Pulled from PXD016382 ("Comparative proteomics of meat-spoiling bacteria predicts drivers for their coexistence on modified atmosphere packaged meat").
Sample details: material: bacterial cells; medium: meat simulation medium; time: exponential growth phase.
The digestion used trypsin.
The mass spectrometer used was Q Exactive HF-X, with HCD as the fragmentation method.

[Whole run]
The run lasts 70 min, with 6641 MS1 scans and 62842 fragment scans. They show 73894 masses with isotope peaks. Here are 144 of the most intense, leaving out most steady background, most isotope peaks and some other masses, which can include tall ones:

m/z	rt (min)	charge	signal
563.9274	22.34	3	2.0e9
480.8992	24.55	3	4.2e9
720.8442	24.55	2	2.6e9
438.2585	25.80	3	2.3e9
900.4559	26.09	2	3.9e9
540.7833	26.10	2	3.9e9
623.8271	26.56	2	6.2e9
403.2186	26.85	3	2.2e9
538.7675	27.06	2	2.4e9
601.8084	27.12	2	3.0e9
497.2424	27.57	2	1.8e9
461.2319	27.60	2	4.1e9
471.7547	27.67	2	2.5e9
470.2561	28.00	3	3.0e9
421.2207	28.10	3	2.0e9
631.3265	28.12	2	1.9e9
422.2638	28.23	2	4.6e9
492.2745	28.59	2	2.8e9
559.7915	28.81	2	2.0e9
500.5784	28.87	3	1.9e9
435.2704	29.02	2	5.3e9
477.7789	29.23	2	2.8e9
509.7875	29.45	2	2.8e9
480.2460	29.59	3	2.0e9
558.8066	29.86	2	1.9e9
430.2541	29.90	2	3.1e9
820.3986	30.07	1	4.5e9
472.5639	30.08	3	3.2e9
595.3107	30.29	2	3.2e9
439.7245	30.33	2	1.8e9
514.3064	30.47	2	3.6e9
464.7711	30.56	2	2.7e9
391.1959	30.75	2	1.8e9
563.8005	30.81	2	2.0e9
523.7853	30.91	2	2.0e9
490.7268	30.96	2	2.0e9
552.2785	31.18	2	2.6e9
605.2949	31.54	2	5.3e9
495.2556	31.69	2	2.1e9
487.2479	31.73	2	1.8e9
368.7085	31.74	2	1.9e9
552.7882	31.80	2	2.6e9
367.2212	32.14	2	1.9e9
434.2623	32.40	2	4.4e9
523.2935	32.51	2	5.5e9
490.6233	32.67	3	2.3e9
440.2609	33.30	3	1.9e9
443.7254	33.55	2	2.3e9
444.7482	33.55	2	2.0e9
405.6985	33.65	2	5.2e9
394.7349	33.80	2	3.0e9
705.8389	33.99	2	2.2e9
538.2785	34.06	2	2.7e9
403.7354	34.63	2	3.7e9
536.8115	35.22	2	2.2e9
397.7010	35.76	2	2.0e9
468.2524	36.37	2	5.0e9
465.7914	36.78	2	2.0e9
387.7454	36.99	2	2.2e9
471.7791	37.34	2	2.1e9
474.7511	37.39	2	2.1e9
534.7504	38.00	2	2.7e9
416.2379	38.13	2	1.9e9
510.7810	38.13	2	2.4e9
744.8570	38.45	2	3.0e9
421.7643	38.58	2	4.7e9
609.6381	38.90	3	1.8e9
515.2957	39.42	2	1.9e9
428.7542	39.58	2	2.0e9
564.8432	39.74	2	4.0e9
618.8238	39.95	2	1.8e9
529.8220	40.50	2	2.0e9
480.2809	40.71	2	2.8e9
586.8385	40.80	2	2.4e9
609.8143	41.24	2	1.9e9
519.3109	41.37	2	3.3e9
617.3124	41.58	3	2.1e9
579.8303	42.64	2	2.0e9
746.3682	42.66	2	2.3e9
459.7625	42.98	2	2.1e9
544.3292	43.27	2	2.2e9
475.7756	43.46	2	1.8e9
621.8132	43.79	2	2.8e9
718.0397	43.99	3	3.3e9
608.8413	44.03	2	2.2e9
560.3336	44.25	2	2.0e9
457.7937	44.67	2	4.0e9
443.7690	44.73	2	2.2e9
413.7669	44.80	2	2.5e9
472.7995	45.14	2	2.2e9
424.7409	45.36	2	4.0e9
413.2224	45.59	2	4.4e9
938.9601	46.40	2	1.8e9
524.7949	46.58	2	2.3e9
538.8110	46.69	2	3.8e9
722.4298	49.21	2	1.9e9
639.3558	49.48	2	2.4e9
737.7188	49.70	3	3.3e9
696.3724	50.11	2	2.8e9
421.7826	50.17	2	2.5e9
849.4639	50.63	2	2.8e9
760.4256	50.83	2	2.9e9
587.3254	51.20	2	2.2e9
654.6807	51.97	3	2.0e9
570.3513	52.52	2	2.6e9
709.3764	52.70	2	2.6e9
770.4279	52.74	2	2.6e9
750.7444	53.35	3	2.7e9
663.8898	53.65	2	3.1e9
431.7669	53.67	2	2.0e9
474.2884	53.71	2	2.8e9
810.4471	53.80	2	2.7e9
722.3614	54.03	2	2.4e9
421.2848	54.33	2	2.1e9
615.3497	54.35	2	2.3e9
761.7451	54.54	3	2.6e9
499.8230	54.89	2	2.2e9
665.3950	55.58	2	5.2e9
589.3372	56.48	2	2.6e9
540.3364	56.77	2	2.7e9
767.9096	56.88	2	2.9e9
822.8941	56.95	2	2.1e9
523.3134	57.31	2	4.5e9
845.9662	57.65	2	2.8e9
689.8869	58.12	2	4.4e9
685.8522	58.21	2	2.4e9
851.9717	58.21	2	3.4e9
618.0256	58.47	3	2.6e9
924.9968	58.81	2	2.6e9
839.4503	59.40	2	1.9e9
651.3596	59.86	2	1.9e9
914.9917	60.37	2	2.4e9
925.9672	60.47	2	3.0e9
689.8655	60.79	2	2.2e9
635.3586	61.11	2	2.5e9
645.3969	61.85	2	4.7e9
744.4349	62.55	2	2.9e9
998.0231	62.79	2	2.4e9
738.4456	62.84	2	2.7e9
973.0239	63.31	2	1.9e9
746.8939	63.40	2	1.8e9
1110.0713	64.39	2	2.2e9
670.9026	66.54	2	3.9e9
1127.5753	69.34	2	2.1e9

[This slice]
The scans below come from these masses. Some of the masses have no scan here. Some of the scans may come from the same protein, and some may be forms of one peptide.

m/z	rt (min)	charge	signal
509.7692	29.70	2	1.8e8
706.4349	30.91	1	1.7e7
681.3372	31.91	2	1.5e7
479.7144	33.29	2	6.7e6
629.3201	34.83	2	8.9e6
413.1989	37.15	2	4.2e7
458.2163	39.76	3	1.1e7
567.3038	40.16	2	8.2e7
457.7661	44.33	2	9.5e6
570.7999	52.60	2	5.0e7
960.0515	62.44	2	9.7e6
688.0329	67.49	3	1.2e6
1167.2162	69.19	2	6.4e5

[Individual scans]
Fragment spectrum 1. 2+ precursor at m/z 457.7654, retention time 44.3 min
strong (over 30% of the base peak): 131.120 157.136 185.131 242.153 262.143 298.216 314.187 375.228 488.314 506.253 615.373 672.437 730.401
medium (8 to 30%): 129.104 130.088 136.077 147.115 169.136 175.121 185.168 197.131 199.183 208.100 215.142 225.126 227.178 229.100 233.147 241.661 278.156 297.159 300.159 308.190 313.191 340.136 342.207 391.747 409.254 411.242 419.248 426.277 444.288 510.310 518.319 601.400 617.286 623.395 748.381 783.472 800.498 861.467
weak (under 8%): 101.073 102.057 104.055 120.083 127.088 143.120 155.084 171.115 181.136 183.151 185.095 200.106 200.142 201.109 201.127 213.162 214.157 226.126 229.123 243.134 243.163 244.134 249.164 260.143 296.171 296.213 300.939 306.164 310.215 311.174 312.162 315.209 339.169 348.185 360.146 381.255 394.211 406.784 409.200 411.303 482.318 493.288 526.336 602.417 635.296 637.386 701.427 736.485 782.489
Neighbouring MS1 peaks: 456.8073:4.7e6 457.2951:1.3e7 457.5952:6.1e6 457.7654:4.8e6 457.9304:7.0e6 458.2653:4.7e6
Top candidate: ALDPVIMR, 99%
From: Uncharacterized protein (RAK27_04870, A0AAW9K408)
Peak labels: 104.055 is immonium M, 157.136 is a2, 175.121 is y1, 185.131 is b2, 300.159 is b3, 306.164 is y2, 308.190 is y5++, 310.215 is int(PVI), 312.162 is int(DPV), 419.248 is y3, 518.319 is y4, 615.373 is y5, 730.401 is y6
Likely interfering peptide: KANPVILEPMMK, charge 3, m/z 457.60; its peaks: 147.115 is y1, 200.142 is b2, 278.156 is y2, 314.187 is b3, 409.200 is y3, 411.242 is b4, 506.253 is y4, 510.310 is b5, 623.395 is b6, 635.296 is y5, 736.485 is b7, 748.381 is y6, 861.467 is y7

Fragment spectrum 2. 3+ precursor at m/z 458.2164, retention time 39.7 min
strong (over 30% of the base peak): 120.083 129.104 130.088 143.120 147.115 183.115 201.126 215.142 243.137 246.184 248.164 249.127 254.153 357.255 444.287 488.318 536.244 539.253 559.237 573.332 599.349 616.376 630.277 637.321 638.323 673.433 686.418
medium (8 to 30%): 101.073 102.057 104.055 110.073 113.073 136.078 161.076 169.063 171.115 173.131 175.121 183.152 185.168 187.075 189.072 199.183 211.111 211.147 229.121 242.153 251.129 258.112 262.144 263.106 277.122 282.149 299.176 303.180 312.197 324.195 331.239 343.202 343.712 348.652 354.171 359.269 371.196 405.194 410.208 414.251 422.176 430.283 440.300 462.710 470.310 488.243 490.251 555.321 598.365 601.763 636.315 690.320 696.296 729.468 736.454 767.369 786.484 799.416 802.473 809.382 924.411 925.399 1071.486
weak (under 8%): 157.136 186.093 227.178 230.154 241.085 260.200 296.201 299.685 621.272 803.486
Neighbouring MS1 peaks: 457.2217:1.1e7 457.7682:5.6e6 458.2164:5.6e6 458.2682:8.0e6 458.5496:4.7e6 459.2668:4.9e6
Top candidate: LGMFDLHHC(+57.02)DK, 75% or another sequence or form, 25%
Peak labels: 104.055 is immonium M, 110.073 is immonium H, 120.083 is immonium F, 129.104 is y1-H2O, 130.088 is y1-NH3, 143.120 is a2, 147.115 is y1, 171.115 is b2, 262.144 is y2, 348.652 is y5++, 405.194 is y6++, 422.176 is y3, 462.710 is y7++, 536.244 is y8++, 559.237 is y4, 601.763 is y9++, 621.272 is y10-H2O++, 630.277 is y10++, 696.296 is y5, 809.382 is y6, 924.411 is y7, 1071.486 is y8

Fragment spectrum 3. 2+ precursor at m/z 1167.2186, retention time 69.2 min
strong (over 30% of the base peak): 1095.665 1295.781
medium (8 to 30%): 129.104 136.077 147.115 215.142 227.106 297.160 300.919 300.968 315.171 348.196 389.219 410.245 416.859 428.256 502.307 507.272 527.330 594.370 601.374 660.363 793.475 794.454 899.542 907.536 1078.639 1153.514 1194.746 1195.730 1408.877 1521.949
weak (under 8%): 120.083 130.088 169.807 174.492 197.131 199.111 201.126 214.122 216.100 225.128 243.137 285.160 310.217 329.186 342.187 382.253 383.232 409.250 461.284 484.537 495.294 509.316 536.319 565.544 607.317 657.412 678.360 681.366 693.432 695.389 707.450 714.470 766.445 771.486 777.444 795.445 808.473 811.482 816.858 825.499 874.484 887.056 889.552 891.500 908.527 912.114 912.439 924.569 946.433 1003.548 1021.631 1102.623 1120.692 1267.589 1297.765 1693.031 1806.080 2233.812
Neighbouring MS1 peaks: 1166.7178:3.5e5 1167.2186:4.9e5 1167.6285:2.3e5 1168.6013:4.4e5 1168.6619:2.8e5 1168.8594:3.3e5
Top candidate: VNTLVNGLLLTVPVGQLVLNQK selected as M+1, 99%
From: Uncharacterized protein (RAK27_04870, A0AAW9K408)
Peak labels: 129.104 is y1-H2O, 130.088 is y1-NH3, 147.115 is y1, 197.131 is int(VP), 201.126 is int(TV), 214.122 is b2, 215.142 is int(TL), 216.100 is int(NT), 285.160 is int(NGL), 297.160 is b3-H2O, 315.171 is b3, 329.186 is int(NTL), 389.219 is y3, 410.245 is b4-H2O, 428.256 is b4, 502.307 is y4, 509.316 is b5-H2O, 527.330 is b5, 594.370 is int(PVGQLV), 601.374 is y5, 681.366 is b7-NH3, 714.470 is y6, 793.475 is b8-H2O, 794.454 is b8-NH3, 811.482 is b8, 825.499 is y7-NH3, 899.542 is y8, 907.536 is b9-NH3, 924.569 is b9, 1078.639 is y10-NH3, 1095.665 is y10, 1120.692 is b11-H2O, 1194.746 is y11, 1295.781 is y12, 1408.877 is y13, 1521.949 is y14

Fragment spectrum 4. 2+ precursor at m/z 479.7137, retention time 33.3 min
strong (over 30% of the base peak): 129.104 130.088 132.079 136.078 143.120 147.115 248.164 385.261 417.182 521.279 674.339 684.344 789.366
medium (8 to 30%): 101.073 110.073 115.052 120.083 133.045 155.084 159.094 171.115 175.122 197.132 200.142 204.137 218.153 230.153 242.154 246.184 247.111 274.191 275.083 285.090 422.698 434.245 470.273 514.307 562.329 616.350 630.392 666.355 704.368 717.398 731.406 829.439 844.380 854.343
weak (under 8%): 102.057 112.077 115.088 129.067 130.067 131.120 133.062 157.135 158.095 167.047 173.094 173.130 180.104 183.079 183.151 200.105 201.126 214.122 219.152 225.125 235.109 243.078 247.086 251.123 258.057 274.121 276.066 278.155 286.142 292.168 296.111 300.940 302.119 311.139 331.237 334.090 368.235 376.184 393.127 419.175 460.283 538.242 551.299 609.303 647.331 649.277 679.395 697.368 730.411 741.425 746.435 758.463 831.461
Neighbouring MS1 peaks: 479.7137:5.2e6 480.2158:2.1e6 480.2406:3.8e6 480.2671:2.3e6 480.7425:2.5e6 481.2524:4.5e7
Top candidate: NC(+57.02)YSWTK, 99%
From: ClbS/DfsB family four-helix bundle protein (RAK27_03565, A0AAW9K2P7)
Peak labels: 129.104 is y1-H2O, 130.088 is y1-NH3, 133.045 is immonium C(cam), 136.078 is immonium Y, 147.115 is y1, 159.094 is immonium W, 230.153 is y2-H2O, 247.086 is a2, 248.164 is y2, 258.057 is b2-NH3, 275.083 is b2, 434.245 is y3, 521.279 is y4, 684.344 is y5, 844.380 is y6
Likely interfering peptide: GIDC(+57.02)EPIR, charge 2, m/z 480.24; its peaks: 171.115 is b2, 175.122 is y1, 286.142 is b3, 385.261 is y3, 514.307 is y4, 674.339 is y5, 789.366 is y6

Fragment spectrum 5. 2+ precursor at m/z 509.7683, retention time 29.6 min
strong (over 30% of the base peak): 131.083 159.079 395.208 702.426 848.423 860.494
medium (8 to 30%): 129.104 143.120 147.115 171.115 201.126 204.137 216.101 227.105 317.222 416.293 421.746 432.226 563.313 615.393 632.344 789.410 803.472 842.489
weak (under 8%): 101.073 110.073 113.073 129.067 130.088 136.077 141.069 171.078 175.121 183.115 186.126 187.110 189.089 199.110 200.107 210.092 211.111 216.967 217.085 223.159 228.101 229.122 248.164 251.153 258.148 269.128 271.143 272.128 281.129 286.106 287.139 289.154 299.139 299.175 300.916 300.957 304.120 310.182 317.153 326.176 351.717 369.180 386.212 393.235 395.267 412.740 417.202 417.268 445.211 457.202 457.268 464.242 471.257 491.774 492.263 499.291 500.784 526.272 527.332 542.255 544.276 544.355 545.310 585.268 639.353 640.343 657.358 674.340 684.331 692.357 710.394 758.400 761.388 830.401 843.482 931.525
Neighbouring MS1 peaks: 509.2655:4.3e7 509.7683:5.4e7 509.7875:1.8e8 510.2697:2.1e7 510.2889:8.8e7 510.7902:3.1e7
Top candidate: AVSESLGAER, 90%
From: Adenylosuccinate lyase (purB, A0AAW9K0A9)
Peak labels: 143.120 is a2, 171.115 is b2, 175.121 is y1, 258.148 is b3, 287.139 is y2-NH3, 369.180 is b4-H2O, 432.226 is y4, 545.310 is y5, 632.344 is y6, 761.388 is y7, 848.423 is y8
Likely interfering peptide: SAGTSAQVLGK, charge 2, m/z 509.79; its peaks: 147.115 is y1, 159.079 is b2, 204.137 is y2, 216.101 is b3, 317.222 is y3, 416.293 is y4, 544.355 is y5, 615.393 is y6, 702.426 is y7, 803.472 is y8, 860.494 is y9

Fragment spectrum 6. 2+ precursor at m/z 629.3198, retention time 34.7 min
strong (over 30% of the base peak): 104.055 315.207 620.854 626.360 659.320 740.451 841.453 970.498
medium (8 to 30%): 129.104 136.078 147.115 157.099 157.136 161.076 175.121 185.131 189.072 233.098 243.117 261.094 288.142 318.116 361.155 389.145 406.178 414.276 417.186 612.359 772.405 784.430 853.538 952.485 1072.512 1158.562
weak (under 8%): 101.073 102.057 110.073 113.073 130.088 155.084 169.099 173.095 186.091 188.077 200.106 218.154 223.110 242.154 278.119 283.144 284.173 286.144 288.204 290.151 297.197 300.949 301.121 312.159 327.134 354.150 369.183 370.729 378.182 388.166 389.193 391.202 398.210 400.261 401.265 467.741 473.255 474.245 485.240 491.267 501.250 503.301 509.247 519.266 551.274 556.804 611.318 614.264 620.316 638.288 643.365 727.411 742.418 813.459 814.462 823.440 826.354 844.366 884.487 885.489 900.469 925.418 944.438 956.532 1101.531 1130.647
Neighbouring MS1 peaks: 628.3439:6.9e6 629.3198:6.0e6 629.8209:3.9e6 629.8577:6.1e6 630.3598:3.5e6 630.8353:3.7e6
Top candidate: VGMEGGTPDVPAK, 99%
From: ClbS/DfsB family four-helix bundle protein (RAK27_03565, A0AAW9K2P7)
Peak labels: 102.057 is immonium E, 104.055 is immonium M, 129.104 is a2, 130.088 is y1-NH3, 147.115 is y1, 157.099 is b2, 161.076 is int(GM-CO), 169.099 is int(PA), 189.072 is int(GM), 218.154 is y2, 233.098 is int(ME-CO), 261.094 is int(ME), 288.142 is b3, 297.197 is y3-H2O, 312.159 is int(PDV), 315.207 is y3, 318.116 is int(GME), 389.193 is a4, 414.276 is y4, 417.186 is b4, 551.274 is y11++, 614.264 is b7-H2O, 620.316 is prec-H2O++, 626.360 is y6, 727.411 is y7, 784.430 is y8, 823.440 is y9-H2O, 826.354 is b9-H2O, 841.453 is y9, 844.366 is b9, 925.418 is b10-H2O, 952.485 is y10-H2O, 970.498 is y10, 1101.531 is y11, 1158.562 is y12
Likely interfering peptide: QGGYIPSVRPGK, charge 2, m/z 629.86; its peaks: 186.091 is b2, 406.178 is b4, 519.266 is b5, 740.451 is y7, 853.538 is y8, 1130.647 is y11

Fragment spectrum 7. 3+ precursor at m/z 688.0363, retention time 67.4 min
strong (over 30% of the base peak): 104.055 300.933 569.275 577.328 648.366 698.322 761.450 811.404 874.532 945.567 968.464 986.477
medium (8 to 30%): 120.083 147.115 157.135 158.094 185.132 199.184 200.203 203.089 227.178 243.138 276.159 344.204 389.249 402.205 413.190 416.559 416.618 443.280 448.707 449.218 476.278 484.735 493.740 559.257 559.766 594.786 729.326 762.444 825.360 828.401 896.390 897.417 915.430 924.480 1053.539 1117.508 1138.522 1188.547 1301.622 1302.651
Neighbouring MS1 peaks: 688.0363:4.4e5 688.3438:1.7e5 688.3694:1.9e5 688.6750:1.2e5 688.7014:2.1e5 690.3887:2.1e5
Top candidate: DLHAEYVSAMALIATSIEK, 90%
From: Adenylosuccinate lyase (purB, A0AAW9K0A9)
Peak labels: 104.055 is immonium M, 147.115 is y1, 157.135 is int(AL-CO), 185.132 is int(AL), 199.184 is int(LI-CO), 203.089 is int(AM), 227.178 is int(LI), 243.138 is int(IE), 276.159 is y2, 389.249 is y3, 449.218 is b8-H2O++, 476.278 is y4, 484.735 is b9-H2O++, 493.740 is b9++, 559.257 is b10++, 577.328 is y5, 594.786 is b11++, 648.366 is y6, 729.326 is b6, 761.450 is y7, 828.401 is b7, 874.532 is y8, 897.417 is b8-H2O, 915.430 is b8, 945.567 is y9, 968.464 is b9-H2O, 986.477 is b9, 1117.508 is b10, 1188.547 is b11, 1301.622 is b12

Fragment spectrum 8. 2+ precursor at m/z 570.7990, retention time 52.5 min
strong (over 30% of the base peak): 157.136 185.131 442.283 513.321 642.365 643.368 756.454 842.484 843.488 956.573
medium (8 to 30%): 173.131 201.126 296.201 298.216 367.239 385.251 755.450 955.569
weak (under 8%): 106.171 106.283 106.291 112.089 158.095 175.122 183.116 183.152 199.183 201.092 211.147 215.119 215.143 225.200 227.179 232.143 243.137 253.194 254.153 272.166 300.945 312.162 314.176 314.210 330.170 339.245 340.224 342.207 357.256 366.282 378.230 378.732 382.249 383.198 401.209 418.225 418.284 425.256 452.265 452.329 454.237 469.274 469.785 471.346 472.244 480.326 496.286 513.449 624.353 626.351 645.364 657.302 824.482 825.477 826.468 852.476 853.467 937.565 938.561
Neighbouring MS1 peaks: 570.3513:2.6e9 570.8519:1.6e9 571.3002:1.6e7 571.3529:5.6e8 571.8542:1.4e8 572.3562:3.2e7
Top candidate: LALWYSEMK, 75% or another sequence or form, 25%
From: Adenylosuccinate lyase (purB, A0AAW9K0A9), if the peptide is right
Peak labels: 157.136 is a2, 185.131 is b2, 298.216 is b3, 657.302 is y5

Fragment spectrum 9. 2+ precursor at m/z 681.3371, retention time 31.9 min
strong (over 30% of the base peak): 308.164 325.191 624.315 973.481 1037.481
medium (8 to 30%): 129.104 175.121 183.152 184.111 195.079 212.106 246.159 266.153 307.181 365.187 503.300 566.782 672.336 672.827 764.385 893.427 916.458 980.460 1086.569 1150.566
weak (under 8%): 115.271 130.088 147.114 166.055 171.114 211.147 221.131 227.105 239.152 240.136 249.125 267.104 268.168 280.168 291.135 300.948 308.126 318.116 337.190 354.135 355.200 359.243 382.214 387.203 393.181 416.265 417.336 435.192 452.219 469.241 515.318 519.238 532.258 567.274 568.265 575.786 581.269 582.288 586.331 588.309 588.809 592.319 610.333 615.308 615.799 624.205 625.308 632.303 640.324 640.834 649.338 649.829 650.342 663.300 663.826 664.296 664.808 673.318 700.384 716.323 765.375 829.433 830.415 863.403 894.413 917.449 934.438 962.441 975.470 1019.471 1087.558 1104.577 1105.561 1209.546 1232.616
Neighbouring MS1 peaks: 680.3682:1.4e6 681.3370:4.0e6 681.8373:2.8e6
Top candidate: NPIGSENM(+15.99)SGLAR, 99%
From: Adenylosuccinate lyase (purB, A0AAW9K0A9)
Peak labels: 171.114 is int(IG), 175.121 is y1, 183.152 is int(PI-CO), 184.111 is a2, 195.079 is b2-NH3, 211.147 is int(PI), 212.106 is b2, 246.159 is y2, 268.168 is int(PIG), 307.181 is b3-H2O, 308.164 is b3-NH3, 325.191 is b3, 355.200 is int(PIGS), 359.243 is y3, 365.187 is b4-NH3, 382.214 is b4, 416.265 is y4, 452.219 is b5-NH3, 503.300 is y5, 566.782 is y11-H2O++, 567.274 is y11-NH3++, 575.786 is y11++, 581.269 is b6-NH3, 592.319 is y12-CH4SO++, 615.308 is y12-H2O++, 615.799 is y12-NH3++, 624.315 is y12++, 649.338 is prec-CH4SO++, 650.342 is y6, 672.336 is prec-H2O++, 672.827 is prec-NH3++, 700.384 is y7-CH4SO, 764.385 is y7, 829.433 is y8-CH4SO, 893.427 is y8, 916.458 is y9-CH4SO, 962.441 is y9-H2O, 973.481 is y10-CH4SO, 980.460 is y9, 1019.471 is y10-H2O, 1037.481 is y10, 1086.569 is y11-CH4SO, 1150.566 is y11

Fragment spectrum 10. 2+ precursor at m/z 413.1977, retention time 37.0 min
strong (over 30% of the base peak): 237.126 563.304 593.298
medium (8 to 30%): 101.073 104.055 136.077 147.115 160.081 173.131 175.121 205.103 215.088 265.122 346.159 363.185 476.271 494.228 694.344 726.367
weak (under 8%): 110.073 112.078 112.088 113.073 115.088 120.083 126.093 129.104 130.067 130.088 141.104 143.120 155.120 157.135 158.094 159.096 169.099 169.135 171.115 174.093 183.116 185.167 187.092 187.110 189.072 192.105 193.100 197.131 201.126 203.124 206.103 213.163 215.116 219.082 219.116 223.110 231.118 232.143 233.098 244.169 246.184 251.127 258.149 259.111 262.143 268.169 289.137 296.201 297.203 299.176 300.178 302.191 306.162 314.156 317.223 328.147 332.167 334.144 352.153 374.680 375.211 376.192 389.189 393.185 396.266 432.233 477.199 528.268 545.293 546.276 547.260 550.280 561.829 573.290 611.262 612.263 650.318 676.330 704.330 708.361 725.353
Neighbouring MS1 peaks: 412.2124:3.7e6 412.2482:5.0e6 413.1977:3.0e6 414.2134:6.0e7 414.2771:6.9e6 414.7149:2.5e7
Top candidate: MTVMMGR, 99%
From: Adenylosuccinate lyase (purB, A0AAW9K0A9)
Peak labels: 104.055 is immonium M, 112.088 is immonium R-NH3, 158.094 is y1-NH3, 159.096 is y1-NH3 M+1, 175.121 is y1, 205.103 is a2, 215.088 is b2-H2O, 215.116 is y2-NH3, 232.143 is y2, 233.098 is b2, 314.156 is b3-H2O, 332.167 is b3, 346.159 is y3-NH3, 363.185 is y3, 477.199 is y4-NH3, 494.228 is y4, 593.298 is y5, 676.330 is y6-H2O, 694.344 is y6

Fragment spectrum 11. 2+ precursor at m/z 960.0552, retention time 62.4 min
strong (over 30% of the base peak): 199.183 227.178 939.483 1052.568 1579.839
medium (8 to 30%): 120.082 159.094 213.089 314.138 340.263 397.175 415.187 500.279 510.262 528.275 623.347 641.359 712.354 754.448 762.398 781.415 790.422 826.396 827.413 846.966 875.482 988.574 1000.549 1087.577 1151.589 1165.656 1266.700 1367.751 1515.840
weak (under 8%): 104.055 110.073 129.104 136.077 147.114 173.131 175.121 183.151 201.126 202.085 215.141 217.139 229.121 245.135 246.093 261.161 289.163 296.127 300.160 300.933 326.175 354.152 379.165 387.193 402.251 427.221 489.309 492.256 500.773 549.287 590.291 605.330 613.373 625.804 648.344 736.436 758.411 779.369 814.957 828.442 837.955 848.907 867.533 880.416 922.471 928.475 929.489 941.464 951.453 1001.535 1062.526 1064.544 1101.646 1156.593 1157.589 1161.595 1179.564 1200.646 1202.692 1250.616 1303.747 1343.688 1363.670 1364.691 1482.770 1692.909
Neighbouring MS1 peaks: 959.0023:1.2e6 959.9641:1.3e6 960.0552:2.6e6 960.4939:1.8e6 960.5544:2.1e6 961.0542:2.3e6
Top candidate: IILPDTTILLNYM(+15.99)LNR, 99%
From: Adenylosuccinate lyase (purB, A0AAW9K0A9)
Peak labels: 104.055 is immonium M, 136.077 is immonium Y, 175.121 is y1, 199.183 is a2, 213.089 is int(PD), 215.141 is int(TI), 227.178 is b2, 289.163 is y2, 296.127 is int(PDT-H2O), 314.138 is int(PDT), 326.175 is int(LPD), 340.263 is b3, 402.251 is y3, 415.187 is int(PDTT), 427.221 is int(LPDT), 528.275 is int(PDTTI), 549.287 is y4, 641.359 is int(PDTTIL), 712.354 is y5, 736.436 is b7-H2O, 754.448 is b7, 762.398 is y6-CH4SO, 781.415 is y13-H2O++, 790.422 is y13++, 826.396 is y6, 837.955 is y14-H2O++, 846.966 is y14++, 867.533 is b8, 875.482 is y7-CH4SO, 939.483 is y7, 988.574 is y8-CH4SO, 1052.568 is y8, 1165.656 is y9, 1266.700 is y10, 1303.747 is y11-CH4SO, 1367.751 is y11, 1482.770 is y12, 1515.840 is y13-CH4SO, 1579.839 is y13, 1692.909 is y14
Likely interfering peptide: KTSETTMTAIDALSNMGF, charge 2, m/z 959.46; its peaks: 354.152 is y3, 779.369 is b7, 880.416 is b8, 951.453 is b9, 1064.544 is b10, 1179.564 is b11, 1250.616 is b12

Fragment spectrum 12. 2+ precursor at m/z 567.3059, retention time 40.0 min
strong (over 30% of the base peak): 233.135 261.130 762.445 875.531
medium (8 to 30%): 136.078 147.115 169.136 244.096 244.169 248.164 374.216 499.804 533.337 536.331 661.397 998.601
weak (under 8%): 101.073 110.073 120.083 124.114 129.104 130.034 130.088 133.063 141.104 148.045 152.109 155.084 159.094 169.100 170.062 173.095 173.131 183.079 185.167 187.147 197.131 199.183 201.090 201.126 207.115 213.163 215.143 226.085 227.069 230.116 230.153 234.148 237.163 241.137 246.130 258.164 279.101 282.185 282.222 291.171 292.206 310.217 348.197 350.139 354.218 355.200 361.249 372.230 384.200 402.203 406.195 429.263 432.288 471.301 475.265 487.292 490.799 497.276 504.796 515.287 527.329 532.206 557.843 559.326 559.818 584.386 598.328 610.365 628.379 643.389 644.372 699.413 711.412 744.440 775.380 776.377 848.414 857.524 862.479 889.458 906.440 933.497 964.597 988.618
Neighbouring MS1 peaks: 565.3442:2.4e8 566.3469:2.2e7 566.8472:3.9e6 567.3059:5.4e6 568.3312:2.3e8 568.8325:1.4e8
Top candidate: EAAYDLVQPK, 90%
From: Adenylosuccinate lyase (purB, A0AAW9K0A9)
Peak labels: 101.073 is immonium Q, 129.104 is y1-H2O, 130.088 is y1-NH3, 136.078 is immonium Y, 147.115 is y1, 173.095 is a2, 183.079 is b2-H2O, 201.090 is b2, 244.169 is y2, 354.218 is y3-H2O, 355.200 is y3-NH3, 372.230 is y3, 471.301 is y4, 532.206 is b5-H2O, 584.386 is y5, 699.413 is y6, 862.479 is y7

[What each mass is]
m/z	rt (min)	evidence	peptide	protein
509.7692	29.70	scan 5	AVSESLGAER	purB
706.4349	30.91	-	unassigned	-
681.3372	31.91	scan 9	NPIGSENM(+15.99)SGLAR	purB
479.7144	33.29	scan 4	NC(+57.02)YSWTK	ClbS/DfsB family four-helix bundle protein (A0AAW9K2P7)
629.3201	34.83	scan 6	VGMEGGTPDVPAK	ClbS/DfsB family four-helix bundle protein (A0AAW9K2P7)
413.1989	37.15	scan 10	MTVMMGR	purB
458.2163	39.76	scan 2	LGMFDLHHC(+57.02)DK (uncertain)	-
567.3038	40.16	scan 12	EAAYDLVQPK	purB
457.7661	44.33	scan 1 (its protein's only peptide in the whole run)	ALDPVIMR	Uncharacterized protein (A0AAW9K408) (rests on one peptide)
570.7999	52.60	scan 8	LALWYSEMK (uncertain)	purB, if the peptide is right
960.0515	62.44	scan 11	IILPDTTILLNYM(+15.99)LNR	purB
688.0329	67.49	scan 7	DLHAEYVSAMALIATSIEK	purB
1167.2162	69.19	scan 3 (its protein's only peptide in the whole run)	VNTLVNGLLLTVPVGQLVLNQK selected as M+1	Uncharacterized protein (A0AAW9K408) (rests on one peptide)

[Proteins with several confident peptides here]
- Scans 1 and 3: 2 peptides of Uncharacterized protein (RAK27_04870, A0AAW9K408). These scans cover residues 30-37 and 42-63 of its 90 residues.
- Scans 4 and 6: 2 peptides of ClbS/DfsB family four-helix bundle protein (RAK27_03565, A0AAW9K2P7). These scans cover residues 66-78 and 131-137 of its 169 residues.
- Scans 5, 7, 9, 10, 11 and 12: 6 peptides of Adenylosuccinate lyase (purB, A0AAW9K0A9). These scans cover residues 76-85, 133-139, 217-235, 270-282, 311-326 and 369-378 of its 432 residues. Scan 8 may belong here too.